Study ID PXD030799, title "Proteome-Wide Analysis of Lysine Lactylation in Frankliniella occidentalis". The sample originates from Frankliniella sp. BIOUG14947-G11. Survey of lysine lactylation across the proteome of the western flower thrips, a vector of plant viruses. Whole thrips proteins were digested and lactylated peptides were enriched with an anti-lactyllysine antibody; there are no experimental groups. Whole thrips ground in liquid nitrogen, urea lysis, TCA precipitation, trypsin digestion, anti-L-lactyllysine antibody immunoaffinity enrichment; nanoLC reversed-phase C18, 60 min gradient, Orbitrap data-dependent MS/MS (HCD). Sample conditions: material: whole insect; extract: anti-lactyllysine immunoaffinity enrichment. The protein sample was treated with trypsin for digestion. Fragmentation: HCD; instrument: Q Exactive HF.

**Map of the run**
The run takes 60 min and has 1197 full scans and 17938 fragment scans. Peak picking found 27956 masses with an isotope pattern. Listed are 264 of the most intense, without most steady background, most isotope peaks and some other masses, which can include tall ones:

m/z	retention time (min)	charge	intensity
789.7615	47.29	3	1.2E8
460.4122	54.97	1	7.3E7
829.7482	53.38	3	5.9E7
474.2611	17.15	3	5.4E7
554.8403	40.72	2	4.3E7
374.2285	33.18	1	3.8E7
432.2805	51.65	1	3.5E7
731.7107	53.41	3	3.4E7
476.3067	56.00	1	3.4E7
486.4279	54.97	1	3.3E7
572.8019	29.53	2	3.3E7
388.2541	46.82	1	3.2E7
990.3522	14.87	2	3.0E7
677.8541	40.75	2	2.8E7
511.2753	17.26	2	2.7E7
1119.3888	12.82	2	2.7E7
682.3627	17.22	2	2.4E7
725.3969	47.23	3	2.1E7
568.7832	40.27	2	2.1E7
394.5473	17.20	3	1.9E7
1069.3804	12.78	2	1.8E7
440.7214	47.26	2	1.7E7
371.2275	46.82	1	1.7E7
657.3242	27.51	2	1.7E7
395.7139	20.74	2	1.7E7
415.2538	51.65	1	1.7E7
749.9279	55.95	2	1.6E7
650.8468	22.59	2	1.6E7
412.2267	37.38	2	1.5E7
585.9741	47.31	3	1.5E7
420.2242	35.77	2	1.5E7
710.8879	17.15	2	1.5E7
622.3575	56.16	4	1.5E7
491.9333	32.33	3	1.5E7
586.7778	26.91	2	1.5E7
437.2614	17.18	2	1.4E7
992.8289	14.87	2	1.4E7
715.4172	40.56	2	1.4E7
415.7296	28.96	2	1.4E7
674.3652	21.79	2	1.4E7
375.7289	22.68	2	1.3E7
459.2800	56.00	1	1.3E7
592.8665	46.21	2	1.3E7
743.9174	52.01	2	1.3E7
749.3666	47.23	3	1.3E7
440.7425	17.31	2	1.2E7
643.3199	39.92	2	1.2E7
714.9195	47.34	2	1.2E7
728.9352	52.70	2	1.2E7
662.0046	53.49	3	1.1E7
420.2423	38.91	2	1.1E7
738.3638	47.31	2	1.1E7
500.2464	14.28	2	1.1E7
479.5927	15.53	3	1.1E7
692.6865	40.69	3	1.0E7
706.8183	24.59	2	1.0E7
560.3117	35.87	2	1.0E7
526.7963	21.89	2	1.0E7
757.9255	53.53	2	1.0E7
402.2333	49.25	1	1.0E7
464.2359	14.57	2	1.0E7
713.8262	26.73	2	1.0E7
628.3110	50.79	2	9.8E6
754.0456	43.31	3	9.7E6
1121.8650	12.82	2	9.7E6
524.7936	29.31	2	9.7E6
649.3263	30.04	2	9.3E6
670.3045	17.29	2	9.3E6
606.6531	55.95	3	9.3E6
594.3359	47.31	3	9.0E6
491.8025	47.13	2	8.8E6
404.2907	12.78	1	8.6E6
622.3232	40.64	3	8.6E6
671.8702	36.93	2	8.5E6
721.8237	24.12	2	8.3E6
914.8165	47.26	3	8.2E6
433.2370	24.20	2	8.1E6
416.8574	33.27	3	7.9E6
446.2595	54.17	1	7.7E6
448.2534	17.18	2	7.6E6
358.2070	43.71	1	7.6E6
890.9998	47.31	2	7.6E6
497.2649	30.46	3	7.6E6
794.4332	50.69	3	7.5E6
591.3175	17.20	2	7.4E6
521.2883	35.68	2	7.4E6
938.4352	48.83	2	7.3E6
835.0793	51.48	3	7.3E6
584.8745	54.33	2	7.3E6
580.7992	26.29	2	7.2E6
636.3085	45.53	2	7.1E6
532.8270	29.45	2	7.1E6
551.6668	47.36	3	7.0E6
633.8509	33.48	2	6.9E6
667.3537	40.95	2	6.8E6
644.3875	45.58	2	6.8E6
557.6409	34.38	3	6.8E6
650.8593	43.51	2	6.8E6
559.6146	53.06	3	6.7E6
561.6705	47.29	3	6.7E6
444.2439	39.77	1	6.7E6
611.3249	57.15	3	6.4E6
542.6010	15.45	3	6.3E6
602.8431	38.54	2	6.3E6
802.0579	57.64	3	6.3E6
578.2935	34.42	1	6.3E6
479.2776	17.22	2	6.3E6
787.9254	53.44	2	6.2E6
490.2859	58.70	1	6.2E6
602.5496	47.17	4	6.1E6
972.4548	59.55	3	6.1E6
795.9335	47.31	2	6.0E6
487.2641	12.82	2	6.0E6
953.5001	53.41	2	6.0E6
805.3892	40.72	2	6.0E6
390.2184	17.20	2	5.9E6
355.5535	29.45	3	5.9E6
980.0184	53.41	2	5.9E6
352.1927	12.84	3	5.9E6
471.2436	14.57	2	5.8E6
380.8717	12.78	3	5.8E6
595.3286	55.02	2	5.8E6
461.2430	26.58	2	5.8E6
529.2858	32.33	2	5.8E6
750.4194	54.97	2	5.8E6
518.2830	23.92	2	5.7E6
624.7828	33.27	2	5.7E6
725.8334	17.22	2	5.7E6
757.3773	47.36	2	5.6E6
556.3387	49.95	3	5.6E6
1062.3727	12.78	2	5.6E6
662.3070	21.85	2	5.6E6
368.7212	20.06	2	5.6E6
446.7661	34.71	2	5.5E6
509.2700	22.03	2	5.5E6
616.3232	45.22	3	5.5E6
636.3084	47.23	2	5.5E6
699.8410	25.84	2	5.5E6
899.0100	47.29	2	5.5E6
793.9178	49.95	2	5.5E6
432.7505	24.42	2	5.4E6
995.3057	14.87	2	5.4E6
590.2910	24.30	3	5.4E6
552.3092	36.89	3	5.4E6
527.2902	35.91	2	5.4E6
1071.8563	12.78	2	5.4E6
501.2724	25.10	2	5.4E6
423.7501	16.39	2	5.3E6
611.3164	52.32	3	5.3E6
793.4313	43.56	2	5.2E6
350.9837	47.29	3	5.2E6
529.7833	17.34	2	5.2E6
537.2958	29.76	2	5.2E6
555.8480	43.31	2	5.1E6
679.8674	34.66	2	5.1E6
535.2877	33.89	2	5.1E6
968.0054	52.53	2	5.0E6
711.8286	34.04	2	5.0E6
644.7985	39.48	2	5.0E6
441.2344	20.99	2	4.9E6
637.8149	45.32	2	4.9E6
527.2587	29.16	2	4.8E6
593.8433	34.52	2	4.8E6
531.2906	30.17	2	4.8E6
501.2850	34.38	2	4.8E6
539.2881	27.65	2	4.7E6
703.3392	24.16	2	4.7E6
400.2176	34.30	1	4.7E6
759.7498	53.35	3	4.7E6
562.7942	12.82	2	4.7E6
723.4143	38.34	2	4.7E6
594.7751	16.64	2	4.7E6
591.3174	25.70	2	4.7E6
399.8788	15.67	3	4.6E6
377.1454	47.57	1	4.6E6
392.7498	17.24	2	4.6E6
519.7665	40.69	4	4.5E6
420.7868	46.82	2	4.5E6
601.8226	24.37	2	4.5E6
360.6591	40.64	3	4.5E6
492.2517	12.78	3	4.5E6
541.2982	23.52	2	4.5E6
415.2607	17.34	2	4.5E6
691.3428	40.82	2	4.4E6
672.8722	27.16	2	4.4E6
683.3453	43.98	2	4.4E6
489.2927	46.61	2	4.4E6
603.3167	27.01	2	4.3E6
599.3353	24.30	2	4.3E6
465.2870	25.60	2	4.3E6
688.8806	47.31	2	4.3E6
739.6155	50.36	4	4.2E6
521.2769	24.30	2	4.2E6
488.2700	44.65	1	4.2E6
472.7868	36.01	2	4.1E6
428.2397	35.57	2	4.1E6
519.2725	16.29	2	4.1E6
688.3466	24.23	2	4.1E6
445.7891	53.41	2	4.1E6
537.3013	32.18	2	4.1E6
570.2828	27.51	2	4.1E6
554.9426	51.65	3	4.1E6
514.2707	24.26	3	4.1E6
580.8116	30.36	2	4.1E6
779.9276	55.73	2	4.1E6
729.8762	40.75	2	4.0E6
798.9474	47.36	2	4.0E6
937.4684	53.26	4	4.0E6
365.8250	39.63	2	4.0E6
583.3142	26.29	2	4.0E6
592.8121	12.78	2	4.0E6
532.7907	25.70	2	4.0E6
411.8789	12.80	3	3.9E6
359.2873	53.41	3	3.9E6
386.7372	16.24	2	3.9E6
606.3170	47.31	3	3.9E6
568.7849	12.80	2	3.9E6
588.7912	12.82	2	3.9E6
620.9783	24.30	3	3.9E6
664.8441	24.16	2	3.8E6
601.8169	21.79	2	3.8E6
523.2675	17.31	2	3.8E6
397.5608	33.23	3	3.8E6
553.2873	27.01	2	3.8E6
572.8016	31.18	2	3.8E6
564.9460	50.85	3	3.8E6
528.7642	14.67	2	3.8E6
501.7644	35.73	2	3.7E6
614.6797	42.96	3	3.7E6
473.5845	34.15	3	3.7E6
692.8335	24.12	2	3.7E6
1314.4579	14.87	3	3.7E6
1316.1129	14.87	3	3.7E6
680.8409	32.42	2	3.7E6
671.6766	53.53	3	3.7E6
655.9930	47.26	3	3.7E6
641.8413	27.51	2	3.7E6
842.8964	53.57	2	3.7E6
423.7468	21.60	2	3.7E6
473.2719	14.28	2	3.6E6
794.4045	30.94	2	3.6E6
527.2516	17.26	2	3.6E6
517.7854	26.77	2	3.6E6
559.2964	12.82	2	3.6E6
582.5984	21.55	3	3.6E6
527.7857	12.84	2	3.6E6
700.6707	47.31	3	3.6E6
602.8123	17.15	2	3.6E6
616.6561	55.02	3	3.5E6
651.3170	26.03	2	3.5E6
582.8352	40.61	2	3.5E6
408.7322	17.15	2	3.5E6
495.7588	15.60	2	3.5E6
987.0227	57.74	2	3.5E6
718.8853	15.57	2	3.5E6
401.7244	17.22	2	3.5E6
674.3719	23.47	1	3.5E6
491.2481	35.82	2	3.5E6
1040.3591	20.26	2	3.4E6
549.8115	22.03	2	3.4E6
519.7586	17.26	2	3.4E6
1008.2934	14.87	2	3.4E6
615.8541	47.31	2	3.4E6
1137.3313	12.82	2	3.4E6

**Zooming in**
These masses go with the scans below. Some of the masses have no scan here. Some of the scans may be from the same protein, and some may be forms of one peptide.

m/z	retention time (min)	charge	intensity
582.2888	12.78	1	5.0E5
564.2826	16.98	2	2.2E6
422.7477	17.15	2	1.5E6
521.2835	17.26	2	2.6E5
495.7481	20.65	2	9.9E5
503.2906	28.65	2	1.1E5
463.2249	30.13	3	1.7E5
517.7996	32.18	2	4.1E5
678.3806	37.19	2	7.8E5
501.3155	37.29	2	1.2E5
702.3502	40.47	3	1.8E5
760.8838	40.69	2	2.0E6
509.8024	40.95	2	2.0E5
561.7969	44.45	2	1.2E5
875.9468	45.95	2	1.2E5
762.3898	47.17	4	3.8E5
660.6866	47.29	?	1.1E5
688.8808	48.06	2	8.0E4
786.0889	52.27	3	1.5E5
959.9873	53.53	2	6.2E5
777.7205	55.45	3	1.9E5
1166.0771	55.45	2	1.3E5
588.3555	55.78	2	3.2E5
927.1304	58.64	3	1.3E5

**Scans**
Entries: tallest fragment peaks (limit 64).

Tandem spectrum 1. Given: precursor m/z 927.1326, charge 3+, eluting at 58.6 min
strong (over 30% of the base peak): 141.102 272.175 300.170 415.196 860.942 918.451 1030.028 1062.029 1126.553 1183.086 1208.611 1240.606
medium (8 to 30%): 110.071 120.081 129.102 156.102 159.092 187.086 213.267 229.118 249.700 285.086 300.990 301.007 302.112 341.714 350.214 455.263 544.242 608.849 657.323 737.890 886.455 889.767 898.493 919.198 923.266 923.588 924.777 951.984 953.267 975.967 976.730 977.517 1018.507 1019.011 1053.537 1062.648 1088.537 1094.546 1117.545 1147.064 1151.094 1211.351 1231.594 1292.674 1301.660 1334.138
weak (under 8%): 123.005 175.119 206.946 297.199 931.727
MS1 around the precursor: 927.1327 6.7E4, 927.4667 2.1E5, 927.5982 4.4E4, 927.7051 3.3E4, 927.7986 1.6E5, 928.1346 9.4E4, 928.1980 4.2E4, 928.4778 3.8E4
Candidate: IWDLESK[+72.0211]DM[+15.9949]VEELRPEVVSSTTK
Reliability: 0.40
Competing matches: none in contention
From: Small ribosomal subunit protein RACK1 (LOC113209456, A0A6J1SND2, Frankliniella occidentalis), if the peptide is right
Peak labels:
1062.029: y18^2
1240.606: y21^2
415.196: b3
1183.086: y20^2
1126.553: y19^2
300.170: b2
1208.611: y21-CH4SO^2
272.175: a2
918.451: y16^2
1030.028: y18-CH4SO^2
860.942: y15^2
1019.011: y17^2 iso1
737.890: y13^2
1094.546: y19-CH4SO^2
159.092: W immonium
129.102: y1-H2O
302.112: WD internal
1117.545: y19-H2O^2
1018.507: y17^2
886.455: y16-CH4SO^2
1231.594: y21-H2O^2
1151.094: y20-CH4SO^2
544.242: WDLE internal
229.118: DL internal
657.323: b5
608.849: y11^2

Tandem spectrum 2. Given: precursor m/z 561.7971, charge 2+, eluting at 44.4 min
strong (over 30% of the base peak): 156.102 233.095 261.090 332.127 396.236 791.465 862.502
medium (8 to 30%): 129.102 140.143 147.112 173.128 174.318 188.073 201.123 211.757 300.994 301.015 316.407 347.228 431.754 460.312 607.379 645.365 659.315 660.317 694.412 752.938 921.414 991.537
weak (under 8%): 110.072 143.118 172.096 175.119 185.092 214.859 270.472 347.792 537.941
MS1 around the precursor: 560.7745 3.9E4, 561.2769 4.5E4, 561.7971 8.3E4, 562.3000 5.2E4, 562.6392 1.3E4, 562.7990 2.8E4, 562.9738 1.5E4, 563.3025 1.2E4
Candidate: MEAPSFLK[+72.0211]K
Reliability: 0.90
Competing matches: none in contention
From: Obscurin (LOC113216036, A0A9C6X593, Frankliniella occidentalis)
Peak labels:
791.465: y6
261.090: b2
862.502: y7
396.236: y6^2
233.095: a2
332.127: b3
694.412: y5
991.537: y8
347.228: y2
129.102: y1-H2O
431.754: y7^2
460.312: y3
147.112: y1
607.379: y4
185.092: PS internal

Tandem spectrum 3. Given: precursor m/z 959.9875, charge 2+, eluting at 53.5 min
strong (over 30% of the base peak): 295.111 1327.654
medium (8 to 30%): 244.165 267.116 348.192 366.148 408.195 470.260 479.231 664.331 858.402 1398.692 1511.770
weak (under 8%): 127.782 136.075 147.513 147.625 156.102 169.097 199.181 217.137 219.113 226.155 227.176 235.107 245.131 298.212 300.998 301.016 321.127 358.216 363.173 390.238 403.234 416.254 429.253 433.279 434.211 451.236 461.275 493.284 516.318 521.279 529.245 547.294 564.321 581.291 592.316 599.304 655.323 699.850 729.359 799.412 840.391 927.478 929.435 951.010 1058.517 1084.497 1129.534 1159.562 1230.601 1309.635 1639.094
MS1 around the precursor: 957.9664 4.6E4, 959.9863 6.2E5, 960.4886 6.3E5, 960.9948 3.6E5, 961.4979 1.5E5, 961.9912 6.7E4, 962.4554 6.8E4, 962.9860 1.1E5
Candidate: YMILAPATMQK[+72.0211]EPEPK
Reliability: 0.90
Competing matches: none in contention
From: Myosin heavy chain, muscle isoform X9 (LOC113201709, A0A9C6XQG6, Frankliniella occidentalis)
Peak labels:
1327.654: y11
295.111: b2
408.195: b3
1398.692: y12
664.331: y11^2
267.116: a2
1511.770: y13
470.260: y4
244.165: y2
136.075: Y immonium
699.850: y12^2
592.316: b5
521.279: b4
429.253: MILA internal
1058.517: y8
1159.562: y9
298.212: ILA internal
564.321: a5
799.412: y6
358.216: MIL internal
599.304: y5
227.176: IL internal
927.478: y7
493.284: a4
199.181: IL-CO internal
1230.601: y10
245.131: MI internal
217.137: MI-CO internal
529.245: PATMQ internal
169.097: AP internal
581.291: y5-H2O
1309.635: y11-H2O
729.359: PATMQK[+72.0211] internal
655.323: y11-H2O^2
226.155: y2-H2O

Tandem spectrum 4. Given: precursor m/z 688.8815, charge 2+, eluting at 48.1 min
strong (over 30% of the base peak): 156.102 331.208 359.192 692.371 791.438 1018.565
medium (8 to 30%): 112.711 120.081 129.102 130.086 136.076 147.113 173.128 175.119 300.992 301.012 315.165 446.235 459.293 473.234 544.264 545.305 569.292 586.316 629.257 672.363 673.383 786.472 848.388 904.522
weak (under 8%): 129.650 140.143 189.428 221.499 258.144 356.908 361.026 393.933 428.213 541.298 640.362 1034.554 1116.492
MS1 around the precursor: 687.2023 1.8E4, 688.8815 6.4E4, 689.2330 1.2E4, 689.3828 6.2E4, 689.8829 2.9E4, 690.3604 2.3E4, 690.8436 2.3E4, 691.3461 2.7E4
Candidate: TGK[+72.0211]NIVFVDGVR
Reliability: 0.90
Competing matches: none in contention
From: acetyl-CoA C-acyltransferase (LOC113203672, A0A6J1S0W3, Frankliniella occidentalis)
Peak labels:
791.438: y7
692.371: y6
1018.565: y9
359.192: b3
331.208: y3
904.522: y8
473.234: b4
175.119: y1
586.316: b5
446.235: y4
315.165: K[+72.0211]N internal
459.293: IVFV internal
545.305: y5
569.292: b5-NH3
120.081: F immonium
258.144: GK[+72.0211] internal

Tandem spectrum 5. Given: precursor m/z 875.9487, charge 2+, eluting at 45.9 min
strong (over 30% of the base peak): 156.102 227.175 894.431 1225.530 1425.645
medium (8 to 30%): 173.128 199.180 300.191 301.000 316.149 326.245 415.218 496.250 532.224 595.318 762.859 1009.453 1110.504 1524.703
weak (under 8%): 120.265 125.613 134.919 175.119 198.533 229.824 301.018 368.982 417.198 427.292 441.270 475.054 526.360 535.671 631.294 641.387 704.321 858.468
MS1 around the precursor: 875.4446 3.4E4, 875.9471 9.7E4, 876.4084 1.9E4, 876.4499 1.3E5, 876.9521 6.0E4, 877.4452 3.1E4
Candidate: LIVK[+72.0211]DTDPSDVGTYR
Reliability: 0.90
Competing matches: none in contention
From: Obscurin (LOC113216036, A0A9C6X593, Frankliniella occidentalis)
Peak labels:
894.431: y8
1225.530: y11
227.175: b2
1425.645: y12
1110.504: y10
199.180: a2
300.191: VK[+72.0211] internal
595.318: y5
496.250: y4
415.218: VK[+72.0211]D internal
1009.453: y9
1524.703: y13
316.149: K[+72.0211]D internal
532.224: K[+72.0211]DTD internal
326.245: b3
762.859: y13^2
175.119: y1
641.387: b5
526.360: b4
704.321: y12-H2O^2
417.198: K[+72.0211]DT internal

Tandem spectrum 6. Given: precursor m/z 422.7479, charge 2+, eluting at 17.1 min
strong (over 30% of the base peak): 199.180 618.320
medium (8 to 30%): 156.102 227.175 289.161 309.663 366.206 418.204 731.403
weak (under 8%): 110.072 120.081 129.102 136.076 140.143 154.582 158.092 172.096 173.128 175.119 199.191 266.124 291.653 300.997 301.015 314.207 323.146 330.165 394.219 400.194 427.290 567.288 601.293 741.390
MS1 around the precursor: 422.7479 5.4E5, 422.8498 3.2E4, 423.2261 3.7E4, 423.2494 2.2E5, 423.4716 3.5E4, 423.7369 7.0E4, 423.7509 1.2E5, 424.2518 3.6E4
Candidate: LIK[+72.0211]EGGR
Reliability: 0.90
Competing matches: none in contention
From: acetyl-CoA C-acyltransferase (LOC113203672, A0A6J1S0W3, Frankliniella occidentalis)
Peak labels:
618.320: y5
199.180: a2
418.204: y4
731.403: y6
366.206: y6^2
309.663: y5^2
289.161: y3
227.175: b2
427.290: b3
175.119: y1
330.165: K[+72.0211]E internal
400.194: y4-H2O
314.207: IK[+72.0211] internal
601.293: y5-NH3
158.092: y1-NH3

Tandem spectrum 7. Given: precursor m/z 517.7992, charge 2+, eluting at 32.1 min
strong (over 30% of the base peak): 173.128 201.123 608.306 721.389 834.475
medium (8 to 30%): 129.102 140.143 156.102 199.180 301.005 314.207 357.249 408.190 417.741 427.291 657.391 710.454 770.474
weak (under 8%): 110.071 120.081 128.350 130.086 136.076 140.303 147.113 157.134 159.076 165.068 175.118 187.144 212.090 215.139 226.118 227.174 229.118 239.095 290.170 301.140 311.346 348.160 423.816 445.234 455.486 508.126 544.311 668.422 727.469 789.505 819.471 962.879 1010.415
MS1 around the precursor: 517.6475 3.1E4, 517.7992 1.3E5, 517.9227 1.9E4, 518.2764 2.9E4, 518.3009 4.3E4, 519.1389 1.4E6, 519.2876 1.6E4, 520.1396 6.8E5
Candidate: SILLK[+72.0211]M[+15.9949]NK
Reliability: 0.90
Competing matches: none in contention
From: acetyl-CoA C-acyltransferase (LOC113203672, A0A6J1S0W3, Frankliniella occidentalis)
Peak labels:
173.128: a2
834.475: y6
201.123: b2
608.306: y4
721.389: y5
770.474: y6-CH4SO
314.207: b3
129.102: y1-H2O
417.741: y6^2
408.190: y3
657.391: y5-CH4SO
427.291: b4
199.180: IL-CO internal
544.311: y4-CH4SO
147.113: y1
227.174: IL internal
130.086: y1-NH3
348.160: K[+72.0211]M[+15.9949] internal

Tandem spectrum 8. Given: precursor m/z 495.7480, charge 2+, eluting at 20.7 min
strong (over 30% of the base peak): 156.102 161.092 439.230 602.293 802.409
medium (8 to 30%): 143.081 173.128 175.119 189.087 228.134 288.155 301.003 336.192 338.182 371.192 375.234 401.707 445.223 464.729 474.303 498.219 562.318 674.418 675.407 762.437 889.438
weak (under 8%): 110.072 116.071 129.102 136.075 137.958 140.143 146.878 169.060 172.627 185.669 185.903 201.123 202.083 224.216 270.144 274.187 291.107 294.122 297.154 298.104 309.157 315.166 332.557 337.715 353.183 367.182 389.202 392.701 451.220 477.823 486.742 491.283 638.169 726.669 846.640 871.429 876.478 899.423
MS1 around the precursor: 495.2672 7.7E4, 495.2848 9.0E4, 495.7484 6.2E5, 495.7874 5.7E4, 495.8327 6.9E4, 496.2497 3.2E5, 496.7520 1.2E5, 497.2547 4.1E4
Candidate: TSK[+72.0211]YTYR
Reliability: 0.90
Competing matches: none in contention
From: Paramyosin, long form (KUF71_022685, A0AAE1H2U8, Frankliniella fusca)
Peak labels:
602.293: y4
802.409: y5
439.230: y3
161.092: a2
401.707: y5^2
189.087: b2
889.438: y6
175.119: y1
371.192: b3-H2O
445.223: y6^2
338.182: y2
288.155: SK[+72.0211] internal
871.429: y6-H2O
389.202: b3
270.144: SK[+72.0211]-H2O internal
392.701: y5-H2O^2
451.220: SK[+72.0211]Y internal
136.075: Y immonium
486.742: precursor-H2O^2

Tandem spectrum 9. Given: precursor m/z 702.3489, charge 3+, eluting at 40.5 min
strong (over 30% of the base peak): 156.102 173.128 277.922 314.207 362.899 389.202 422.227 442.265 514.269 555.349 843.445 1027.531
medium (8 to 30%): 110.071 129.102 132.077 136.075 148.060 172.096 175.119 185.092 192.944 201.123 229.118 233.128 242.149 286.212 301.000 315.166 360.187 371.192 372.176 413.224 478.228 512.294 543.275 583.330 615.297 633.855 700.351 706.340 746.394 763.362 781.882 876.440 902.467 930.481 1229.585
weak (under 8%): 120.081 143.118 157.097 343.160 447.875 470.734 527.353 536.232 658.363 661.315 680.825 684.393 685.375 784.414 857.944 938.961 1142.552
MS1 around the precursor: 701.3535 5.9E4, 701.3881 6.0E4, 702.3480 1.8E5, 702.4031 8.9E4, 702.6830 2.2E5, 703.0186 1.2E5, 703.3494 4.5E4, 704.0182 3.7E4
Candidate: VENK[+72.0211]YGISDPSPYAVTHR
Reliability: 0.90
Competing matches: none in contention
From: Obscurin (LOC113216036, A0A9C6X593, Frankliniella occidentalis)
Peak labels:
843.445: y7
422.227: y7^2
1027.531: y9
514.269: y9^2
583.330: y5
229.118: b2
201.123: a2
700.351: y13^2
781.882: y14^2
315.166: a3
413.224: y3
746.394: y6
175.119: y1
543.275: b4
136.075: Y immonium
930.481: y8
615.297: y11^2
185.092: PS internal
110.071: H immonium
512.294: y4
1229.585: y11
478.228: NK[+72.0211]Y internal
876.440: b7
706.340: b5
763.362: b6
157.097: PS-CO internal
1142.552: y10
343.160: b3
938.961: y16^2

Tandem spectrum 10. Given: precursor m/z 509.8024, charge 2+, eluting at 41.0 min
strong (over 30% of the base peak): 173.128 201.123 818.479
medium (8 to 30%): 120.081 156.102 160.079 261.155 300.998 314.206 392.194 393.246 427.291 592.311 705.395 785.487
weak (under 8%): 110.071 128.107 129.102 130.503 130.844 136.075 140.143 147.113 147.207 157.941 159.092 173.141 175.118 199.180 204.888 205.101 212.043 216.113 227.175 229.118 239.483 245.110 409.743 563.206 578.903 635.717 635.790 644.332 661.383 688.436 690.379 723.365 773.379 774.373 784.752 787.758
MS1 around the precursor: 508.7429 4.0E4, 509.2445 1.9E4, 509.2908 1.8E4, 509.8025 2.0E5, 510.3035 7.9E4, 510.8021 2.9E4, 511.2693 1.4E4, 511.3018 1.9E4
Against scan 7, this peptide measures about 15.99 Da lighter. The peaks in common include that scan's b2, b3, b4 and y1. Moved by the same mass, divided by the ion's charge: scan 7's y3 to 392.194, y4 to 592.311, y5 to 705.395, y6 to 818.479, y6^2 to 409.743.
Candidate: SILLK[+72.0211]MNK
Reliability: 0.90
Competing matches: none in contention
From: acetyl-CoA C-acyltransferase (LOC113203672, A0A6J1S0W3, Frankliniella occidentalis)
Peak labels:
173.128: a2
818.479: y6
201.123: b2
592.311: y4
705.395: y5
427.291: b4
392.194: y3
314.206: b3
261.155: y2
129.102: y1-H2O
199.180: IL-CO internal
409.743: y6^2
147.113: y1
227.175: IL internal

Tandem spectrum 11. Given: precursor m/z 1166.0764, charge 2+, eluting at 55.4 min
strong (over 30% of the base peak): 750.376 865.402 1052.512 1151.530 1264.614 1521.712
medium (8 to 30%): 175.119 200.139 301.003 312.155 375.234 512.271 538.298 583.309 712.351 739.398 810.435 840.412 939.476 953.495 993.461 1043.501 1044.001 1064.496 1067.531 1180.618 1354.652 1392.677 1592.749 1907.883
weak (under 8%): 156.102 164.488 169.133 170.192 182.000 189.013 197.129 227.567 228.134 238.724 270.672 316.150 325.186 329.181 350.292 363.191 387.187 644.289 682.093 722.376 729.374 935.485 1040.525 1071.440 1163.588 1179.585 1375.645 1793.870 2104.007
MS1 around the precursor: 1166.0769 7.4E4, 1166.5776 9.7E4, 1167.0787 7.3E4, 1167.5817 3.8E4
Candidate: NLPVDK[+72.0211]AEQISAQDPDYSIR
Reliability: 0.90
Competing matches: none in contention
From: Catalase (CAT, A0A2S0BZC1, Frankliniella occidentalis)
Peak labels:
750.376: y6
1151.530: y10
1052.512: y18^2
1264.614: y11
865.402: y7
1521.712: y13
1592.749: y14
1064.496: y9
1392.677: y12
993.461: y8
512.271: PVDK[+72.0211] internal
538.298: y4
312.155: PVD internal
200.139: a2
1044.001: y18-NH3^2
375.234: y3
583.309: PVDK[+72.0211]A internal
712.351: PVDK[+72.0211]AE internal
1180.618: b10
739.398: b6
810.435: b7
1067.531: b9
1043.501: y18-H2O^2
175.119: y1
939.476: b8
1907.883: y16
1375.645: y12-NH3
228.134: b2
325.186: b3
1163.588: b10-NH3
197.129: PV internal
169.133: PV-CO internal
2104.007: y18
329.181: QIS internal
387.187: DK[+72.0211]A internal
316.150: DK[+72.0211] internal
722.376: b6-NH3

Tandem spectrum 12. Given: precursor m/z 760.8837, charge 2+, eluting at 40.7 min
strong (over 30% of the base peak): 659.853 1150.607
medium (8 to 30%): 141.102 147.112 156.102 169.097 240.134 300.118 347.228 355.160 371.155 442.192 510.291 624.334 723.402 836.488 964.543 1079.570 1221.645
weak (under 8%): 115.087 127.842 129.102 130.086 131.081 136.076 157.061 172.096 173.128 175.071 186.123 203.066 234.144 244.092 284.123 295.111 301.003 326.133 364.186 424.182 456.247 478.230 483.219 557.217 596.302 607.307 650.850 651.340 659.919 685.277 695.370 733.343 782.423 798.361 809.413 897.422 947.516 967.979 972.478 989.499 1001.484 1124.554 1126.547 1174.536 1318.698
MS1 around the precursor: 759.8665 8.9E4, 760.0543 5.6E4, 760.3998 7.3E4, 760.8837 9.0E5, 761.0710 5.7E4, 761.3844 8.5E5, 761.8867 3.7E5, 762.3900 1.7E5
Candidate: SDPAADQLVNYK[+72.0211]K
Reliability: 0.90
Competing matches: none in contention
From: Catalase (CAT, A0A2S0BZC1, Frankliniella occidentalis)
Peak labels:
659.853: y11^2
1150.607: y9
1079.570: y8
624.334: y4
723.402: y5
169.097: PA internal
355.160: DPAA internal
347.228: y2
1221.645: y10
510.291: y3
836.488: y6
442.192: b5
147.112: y1
141.102: PA-CO internal
964.543: y7
371.155: b4
240.134: PAA internal
300.118: b3
651.340: y11-NH3^2
947.516: y7-NH3
1318.698: y11
596.302: PAADQL internal
483.219: PAADQ internal
203.066: b2
685.277: b7
798.361: b8
129.102: y1-H2O
130.086: y1-NH3
175.071: a2
284.123: DPA internal
136.076: Y immonium
897.422: b9
1174.536: b11
424.182: b5-H2O
607.307: y4-NH3
650.850: y11-H2O^2
364.186: YK[+72.0211] internal
557.217: b6
244.092: DQ internal
456.247: DQLV internal
478.230: NYK[+72.0211] internal

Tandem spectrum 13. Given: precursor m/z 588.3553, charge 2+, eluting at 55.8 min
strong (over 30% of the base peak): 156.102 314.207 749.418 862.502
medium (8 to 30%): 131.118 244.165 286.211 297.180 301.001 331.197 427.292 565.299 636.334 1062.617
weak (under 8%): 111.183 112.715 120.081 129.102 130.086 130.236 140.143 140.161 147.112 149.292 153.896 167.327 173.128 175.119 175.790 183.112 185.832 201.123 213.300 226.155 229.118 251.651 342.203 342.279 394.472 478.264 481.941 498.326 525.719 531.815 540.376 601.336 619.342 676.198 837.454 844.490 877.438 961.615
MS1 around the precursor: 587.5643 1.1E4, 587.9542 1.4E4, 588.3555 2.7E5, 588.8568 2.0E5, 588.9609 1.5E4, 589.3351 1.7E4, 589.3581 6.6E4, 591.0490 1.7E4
Candidate: LK[+72.0211]LLASFSPK
Reliability: 0.90
Competing matches: none in contention
From: acetyl-CoA C-acyltransferase (LOC113203672, A0A6J1S0W3, Frankliniella occidentalis)
Peak labels:
862.502: y8
314.207: b2
749.418: y7
636.334: y6
427.292: b3
244.165: y2
565.299: y5
297.180: b2-NH3
1062.617: y9
331.197: y3
286.211: a2
226.155: y2-H2O
120.081: F immonium
129.102: y1-H2O
478.264: y4
531.815: y9^2
844.490: y8-H2O
147.112: y1
498.326: K[+72.0211]LLA internal
130.086: y1-NH3
540.376: b4

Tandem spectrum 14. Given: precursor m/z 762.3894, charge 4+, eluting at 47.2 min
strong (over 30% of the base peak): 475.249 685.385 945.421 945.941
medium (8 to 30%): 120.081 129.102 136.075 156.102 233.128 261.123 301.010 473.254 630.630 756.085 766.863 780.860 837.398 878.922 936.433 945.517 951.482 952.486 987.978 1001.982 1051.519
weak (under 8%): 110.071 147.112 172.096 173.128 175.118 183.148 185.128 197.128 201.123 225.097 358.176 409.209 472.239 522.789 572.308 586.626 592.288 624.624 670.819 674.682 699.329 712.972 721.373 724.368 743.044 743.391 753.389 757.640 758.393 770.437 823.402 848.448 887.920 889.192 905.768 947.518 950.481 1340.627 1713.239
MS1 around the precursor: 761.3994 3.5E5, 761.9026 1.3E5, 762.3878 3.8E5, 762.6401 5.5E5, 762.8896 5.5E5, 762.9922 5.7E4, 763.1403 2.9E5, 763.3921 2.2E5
Candidate: SHQLAHEAHEK[+72.0211]GYLTDIVPYPIPGSSK
Reliability: 0.80
Competing matches: none in contention
From: acetyl-CoA C-acyltransferase (LOC113203672, A0A6J1S0W3, Frankliniella occidentalis), if the peptide is right
Peak labels:
685.385: y7
475.249: y5
1001.982: b17^2
780.860: b13^2
473.254: y9^2
837.398: b14^2
878.922: b15-H2O^2
630.630: b16^3
1051.519: b18^2
129.102: y1-H2O
936.433: b16-H2O^2
136.075: Y immonium
699.329: b12^2
848.448: y8
670.819: b11^2
110.071: H immonium
147.112: y1
225.097: b2
887.920: b15^2
592.288: b15^3
358.176: PYP internal
1340.627: b11
522.789: y10^2

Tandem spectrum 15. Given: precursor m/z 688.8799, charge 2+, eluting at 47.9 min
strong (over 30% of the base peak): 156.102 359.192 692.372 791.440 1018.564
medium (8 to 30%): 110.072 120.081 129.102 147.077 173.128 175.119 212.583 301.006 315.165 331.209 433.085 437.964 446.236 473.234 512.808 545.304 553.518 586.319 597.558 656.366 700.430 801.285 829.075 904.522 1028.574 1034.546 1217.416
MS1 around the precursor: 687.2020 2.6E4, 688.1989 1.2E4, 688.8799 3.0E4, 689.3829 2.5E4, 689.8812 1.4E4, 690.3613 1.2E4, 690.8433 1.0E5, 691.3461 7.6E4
The same precursor as scan 4 and at about the same time. Shared peaks include that scan's y1, y3, y4, y5, y6, y7, y8 and y9.
Candidate: TGK[+72.0211]NIVFVDGVR
Reliability: 0.90
Competing matches: none in contention
From: acetyl-CoA C-acyltransferase (LOC113203672, A0A6J1S0W3, Frankliniella occidentalis)
Peak labels:
791.440: y7
1018.564: y9
692.372: y6
359.192: b3
904.522: y8
473.234: b4
331.209: y3
175.119: y1
545.304: y5
315.165: K[+72.0211]N internal
586.319: b5
120.081: F immonium
446.236: y4

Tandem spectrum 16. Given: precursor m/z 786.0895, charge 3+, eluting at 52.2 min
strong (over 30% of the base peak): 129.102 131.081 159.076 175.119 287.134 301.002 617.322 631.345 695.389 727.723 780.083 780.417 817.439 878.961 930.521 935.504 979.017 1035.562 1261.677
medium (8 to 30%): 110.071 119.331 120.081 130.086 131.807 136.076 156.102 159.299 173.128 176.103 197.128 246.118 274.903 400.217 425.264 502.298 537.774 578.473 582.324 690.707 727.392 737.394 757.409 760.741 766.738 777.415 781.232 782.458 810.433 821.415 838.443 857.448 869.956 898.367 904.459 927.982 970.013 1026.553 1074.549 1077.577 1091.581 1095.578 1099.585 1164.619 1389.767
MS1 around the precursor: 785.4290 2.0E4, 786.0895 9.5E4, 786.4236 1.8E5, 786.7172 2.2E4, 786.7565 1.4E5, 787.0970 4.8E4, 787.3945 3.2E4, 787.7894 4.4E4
Candidate: SAQLSLHTEKPSFLK[+72.0211]DLVDR
Reliability: 0.90
Competing matches: none in contention
From: Obscurin (LOC113216036, A0A9C6X593, Frankliniella occidentalis)
Peak labels:
979.017: y16^2
878.961: y14^2
1261.677: y10
1035.562: y17^2
631.345: y10^2
780.417: precursor-NH3^3
287.134: b3
617.322: y5
175.119: y1
159.076: b2
817.439: y6
131.081: a2
935.504: y15^2
780.083: precursor-H2O^3
930.521: y7
695.389: y11^2
810.433: y13^2
869.956: y14-H2O^2
120.081: F immonium
502.298: y4
970.013: y16-H2O^2
1091.581: b19^2
1099.585: y18^2
737.394: b7
838.443: b8
690.707: y17^3
400.217: b4
1164.619: y9
1026.553: y17-H2O^2
821.415: b8-NH3
927.982: b16^2
110.071: H immonium
1389.767: y11
582.324: b6-H2O
1095.578: b10

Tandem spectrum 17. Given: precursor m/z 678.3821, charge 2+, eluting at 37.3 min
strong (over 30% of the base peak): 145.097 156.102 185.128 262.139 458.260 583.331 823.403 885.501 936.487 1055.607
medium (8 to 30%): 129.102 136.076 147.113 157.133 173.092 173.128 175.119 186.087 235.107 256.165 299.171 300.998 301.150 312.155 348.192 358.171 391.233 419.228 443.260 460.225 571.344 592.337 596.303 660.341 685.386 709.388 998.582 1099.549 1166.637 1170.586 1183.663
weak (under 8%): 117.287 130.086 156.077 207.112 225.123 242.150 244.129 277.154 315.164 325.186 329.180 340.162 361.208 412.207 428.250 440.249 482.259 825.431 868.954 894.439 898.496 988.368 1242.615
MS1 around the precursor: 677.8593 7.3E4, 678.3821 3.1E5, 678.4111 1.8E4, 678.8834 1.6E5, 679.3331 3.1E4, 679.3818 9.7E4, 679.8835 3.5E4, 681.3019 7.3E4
Candidate: TAQGIK[+72.0211]NLPVDK
Reliability: 0.90
Competing matches: none in contention
From: Catalase (CAT, A0A2S0BZC1, Frankliniella occidentalis)
Peak labels:
458.260: y4
1055.607: y9
885.501: y7
583.331: y10-H2O^2
145.097: a2
262.139: y2
685.386: y6
173.092: b2
571.344: y5
147.113: y1
592.337: y10^2
358.171: b4
129.102: y1-H2O
1166.637: y10-NH3
998.582: y8
443.260: y7^2
1183.663: y10
301.150: b3
299.171: QGI internal
312.155: PVD internal
186.087: QG internal
428.250: IK[+72.0211]N internal
130.086: y1-NH3
440.249: y4-H2O
325.186: NLP internal
898.496: b8
315.164: K[+72.0211]N internal
361.208: y3
244.129: y2-H2O
340.162: b4-H2O

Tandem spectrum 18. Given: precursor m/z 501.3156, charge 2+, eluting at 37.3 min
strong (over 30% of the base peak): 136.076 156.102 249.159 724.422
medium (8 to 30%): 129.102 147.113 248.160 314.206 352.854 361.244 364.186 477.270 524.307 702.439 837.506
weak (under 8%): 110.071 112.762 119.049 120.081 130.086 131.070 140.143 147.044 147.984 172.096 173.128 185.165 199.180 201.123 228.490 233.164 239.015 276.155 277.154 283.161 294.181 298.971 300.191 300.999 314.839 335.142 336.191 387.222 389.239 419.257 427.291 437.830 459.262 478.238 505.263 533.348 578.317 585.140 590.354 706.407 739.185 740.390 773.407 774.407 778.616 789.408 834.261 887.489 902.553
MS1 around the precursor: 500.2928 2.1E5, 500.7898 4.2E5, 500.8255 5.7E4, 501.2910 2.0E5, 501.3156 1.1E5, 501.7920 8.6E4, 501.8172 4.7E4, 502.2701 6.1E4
Candidate: VK[+72.0211]SILIEK
Reliability: 0.40
Competing matches: none in contention
From: Uncharacterized protein LOC113218140 (LOC113218140, A0A9C6XRA4, Frankliniella occidentalis), if the peptide is right
Peak labels:
837.506: b7-H2O
702.439: y6
147.113: y1
129.102: y1-H2O
130.086: y1-NH3
419.257: b7-H2O^2
902.553: y7
389.239: y3
276.155: y2
387.222: b3
300.191: b2
283.161: b2-NH3

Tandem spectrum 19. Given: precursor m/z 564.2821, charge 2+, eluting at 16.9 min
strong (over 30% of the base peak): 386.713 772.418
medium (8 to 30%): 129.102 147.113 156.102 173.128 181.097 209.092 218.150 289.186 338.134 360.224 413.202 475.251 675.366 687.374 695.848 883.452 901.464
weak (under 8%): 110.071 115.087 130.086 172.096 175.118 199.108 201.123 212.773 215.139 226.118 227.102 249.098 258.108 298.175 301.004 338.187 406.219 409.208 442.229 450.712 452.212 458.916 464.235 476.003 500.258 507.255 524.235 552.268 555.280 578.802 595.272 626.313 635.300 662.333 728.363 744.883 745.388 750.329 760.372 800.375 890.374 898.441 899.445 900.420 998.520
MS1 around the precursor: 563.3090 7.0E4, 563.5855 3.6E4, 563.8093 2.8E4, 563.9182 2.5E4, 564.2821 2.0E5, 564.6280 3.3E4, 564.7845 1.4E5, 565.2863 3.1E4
Candidate: EPEPK[+72.0211]DAAAK
Reliability: 0.90
Competing matches: none in contention
From: Myosin heavy chain, muscle isoform X9 (LOC113201709, A0A9C6XQG6, Frankliniella occidentalis)
Peak labels:
386.713: y7^2
772.418: y7
475.251: y5
209.092: b2-H2O
129.102: y1-H2O
147.113: y1
218.150: y2
338.134: b3-H2O
360.224: y4
413.202: PK[+72.0211]D internal
883.452: y8-H2O
901.464: y8
675.366: y6
289.186: y3
130.086: y1-NH3
626.313: PK[+72.0211]DAAA internal
555.280: precursor-H2O^2
298.175: PK[+72.0211] internal
442.229: y8-H2O^2
227.102: b2
998.520: y9
750.329: b6-H2O
258.108: DAA internal
338.187: y6^2
199.108: a2
635.300: b5-H2O
201.123: y2-NH3

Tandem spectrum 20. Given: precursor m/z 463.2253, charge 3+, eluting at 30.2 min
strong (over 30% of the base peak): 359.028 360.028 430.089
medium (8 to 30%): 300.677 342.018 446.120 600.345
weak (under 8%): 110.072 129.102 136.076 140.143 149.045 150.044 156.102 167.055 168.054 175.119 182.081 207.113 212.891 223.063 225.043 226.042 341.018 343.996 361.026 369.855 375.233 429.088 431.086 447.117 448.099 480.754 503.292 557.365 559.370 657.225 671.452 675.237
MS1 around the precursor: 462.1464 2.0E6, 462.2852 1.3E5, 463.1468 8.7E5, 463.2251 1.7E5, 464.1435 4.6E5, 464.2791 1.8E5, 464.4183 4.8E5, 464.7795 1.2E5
Candidate: DDHSYGIPQK[+72.0211]R
Reliability: 0.40
Competing matches: none in contention
From: Small ribosomal subunit protein RACK1 (LOC113209456, A0A6J1SND2, Frankliniella occidentalis), if the peptide is right
Peak labels:
600.345: y4
300.677: y4^2
675.237: b6
136.076: Y immonium
503.292: y3
657.225: b6-H2O
110.072: H immonium
375.233: y2
175.119: y1

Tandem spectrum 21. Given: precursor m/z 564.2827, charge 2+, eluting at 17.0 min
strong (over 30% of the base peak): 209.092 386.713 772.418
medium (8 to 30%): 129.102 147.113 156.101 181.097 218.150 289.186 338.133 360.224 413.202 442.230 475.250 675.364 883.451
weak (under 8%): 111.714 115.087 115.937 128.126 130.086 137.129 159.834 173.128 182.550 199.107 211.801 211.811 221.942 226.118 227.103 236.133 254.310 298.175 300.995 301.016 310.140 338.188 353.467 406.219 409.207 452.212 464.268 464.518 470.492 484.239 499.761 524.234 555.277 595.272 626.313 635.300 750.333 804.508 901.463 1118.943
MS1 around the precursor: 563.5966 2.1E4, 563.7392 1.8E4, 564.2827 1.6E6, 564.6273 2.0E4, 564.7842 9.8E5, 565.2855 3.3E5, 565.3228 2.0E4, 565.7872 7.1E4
The same precursor as scan 19 and at about the same time. Recurring here: scan 19's y3, y4, y5, y6, y6^2, y7, y7^2 and y8.
Candidate: EPEPK[+72.0211]DAAAK
Reliability: 0.90
Competing matches: none in contention
From: Myosin heavy chain, muscle isoform X9 (LOC113201709, A0A9C6XQG6, Frankliniella occidentalis)
Peak labels:
386.713: y7^2
772.418: y7
209.092: b2-H2O
475.250: y5
147.113: y1
360.224: y4
883.451: y8-H2O
413.202: PK[+72.0211]D internal
338.133: b3-H2O
129.102: y1-H2O
218.150: y2
675.364: y6
289.186: y3
442.230: y8-H2O^2
901.463: y8
499.761: y9^2
298.175: PK[+72.0211] internal
130.086: y1-NH3
555.277: precursor-H2O^2
227.103: b2
199.107: a2
626.313: PK[+72.0211]DAAA internal
484.239: PK[+72.0211]DA internal
338.188: y6^2
750.333: b6-H2O
635.300: b5-H2O

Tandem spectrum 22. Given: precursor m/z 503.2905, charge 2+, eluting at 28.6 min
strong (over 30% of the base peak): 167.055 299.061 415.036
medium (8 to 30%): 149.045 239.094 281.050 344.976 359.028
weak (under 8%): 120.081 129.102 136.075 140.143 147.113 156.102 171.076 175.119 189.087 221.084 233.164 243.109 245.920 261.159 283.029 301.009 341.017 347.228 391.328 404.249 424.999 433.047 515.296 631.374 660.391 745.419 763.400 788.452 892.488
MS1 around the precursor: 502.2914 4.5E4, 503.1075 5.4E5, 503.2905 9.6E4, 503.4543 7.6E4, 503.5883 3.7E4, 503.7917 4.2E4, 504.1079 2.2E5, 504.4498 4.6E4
Candidate: LFNQVGK[+72.0211]K
Reliability: 0.40
Competing matches: none in contention
From: Catalase (CAT, A0A2S0BZC1, Frankliniella occidentalis), if the peptide is right
Peak labels:
745.419: y6
233.164: a2
120.081: F immonium
404.249: y3
892.488: y7
347.228: y2
147.113: y1
129.102: y1-H2O
261.159: b2
631.374: y5

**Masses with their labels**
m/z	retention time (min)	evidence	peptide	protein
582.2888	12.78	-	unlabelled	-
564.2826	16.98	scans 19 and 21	EPEPK[+72.0211]DAAAK	Myosin heavy chain, muscle isoform X9 (A0A9C6XQG6)
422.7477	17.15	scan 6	LIK[+72.0211]EGGR	acetyl-CoA C-acyltransferase (A0A6J1S0W3)
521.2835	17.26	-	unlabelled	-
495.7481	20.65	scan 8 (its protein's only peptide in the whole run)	TSK[+72.0211]YTYR	Paramyosin, long form (A0AAE1H2U8) (rests on one peptide)
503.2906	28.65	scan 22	LFNQVGK[+72.0211]K (only a guess)	CAT, if the peptide is right
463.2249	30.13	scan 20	DDHSYGIPQK[+72.0211]R (only a guess)	Small ribosomal subunit protein RACK1 (A0A6J1SND2), if the peptide is right
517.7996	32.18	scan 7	SILLK[+72.0211]M[+15.9949]NK	acetyl-CoA C-acyltransferase (A0A6J1S0W3)
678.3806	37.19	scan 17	TAQGIK[+72.0211]NLPVDK	CAT
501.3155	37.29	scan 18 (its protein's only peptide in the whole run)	VK[+72.0211]SILIEK (only a guess)	Uncharacterized protein LOC113218140 (A0A9C6XRA4), if the peptide is right (rests on one peptide)
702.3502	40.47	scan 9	VENK[+72.0211]YGISDPSPYAVTHR	Obscurin (A0A9C6X593)
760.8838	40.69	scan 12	SDPAADQLVNYK[+72.0211]K	CAT
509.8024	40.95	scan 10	SILLK[+72.0211]MNK	acetyl-CoA C-acyltransferase (A0A6J1S0W3)
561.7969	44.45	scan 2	MEAPSFLK[+72.0211]K	Obscurin (A0A9C6X593)
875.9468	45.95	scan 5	LIVK[+72.0211]DTDPSDVGTYR	Obscurin (A0A9C6X593)
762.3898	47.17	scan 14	SHQLAHEAHEK[+72.0211]GYLTDIVPYPIPGSSK (uncertain)	acetyl-CoA C-acyltransferase (A0A6J1S0W3), if the peptide is right
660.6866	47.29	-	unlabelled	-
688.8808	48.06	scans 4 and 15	TGK[+72.0211]NIVFVDGVR	acetyl-CoA C-acyltransferase (A0A6J1S0W3)
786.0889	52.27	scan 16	SAQLSLHTEKPSFLK[+72.0211]DLVDR	Obscurin (A0A9C6X593)
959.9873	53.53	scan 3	YMILAPATMQK[+72.0211]EPEPK	Myosin heavy chain, muscle isoform X9 (A0A9C6XQG6)
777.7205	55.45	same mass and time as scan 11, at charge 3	NLPVDK[+72.0211]AEQISAQDPDYSIR	CAT
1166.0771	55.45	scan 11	NLPVDK[+72.0211]AEQISAQDPDYSIR	CAT
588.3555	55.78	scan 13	LK[+72.0211]LLASFSPK	acetyl-CoA C-acyltransferase (A0A6J1S0W3)
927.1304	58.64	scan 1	IWDLESK[+72.0211]DM[+15.9949]VEELRPEVVSSTTK (only a guess)	Small ribosomal subunit protein RACK1 (A0A6J1SND2), if the peptide is right

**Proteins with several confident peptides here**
- Scans 2, 5, 9 and 16: 4 peptides of Obscurin (LOC113216036, A0A9C6X593, Frankliniella occidentalis). These scans cover residues 283-302, 885-893, 946-960 and 1081-1098 of its 2407 residues.
- Scans 3, 19 and 21: 2 peptides of Myosin heavy chain, muscle isoform X9 (LOC113201709, A0A9C6XQG6, Frankliniella occidentalis). These scans cover residues 729-749 of its 1967 residues.
- Scans 4, 6, 7, 10, 13 and 15: 4 peptides of acetyl-CoA C-acyltransferase (LOC113203672, A0A6J1S0W3, Frankliniella occidentalis). These scans cover residues 43-54, 174-181, 189-198 and 439-445 of its 469 residues. Scan 14 may belong here too.
- Scans 11, 12 and 17: 3 peptides of Catalase (CAT, A0A2S0BZC1, Frankliniella occidentalis). These scans cover residues 5-17 and 236-261 of its 506 residues. Scan 22 may belong here too.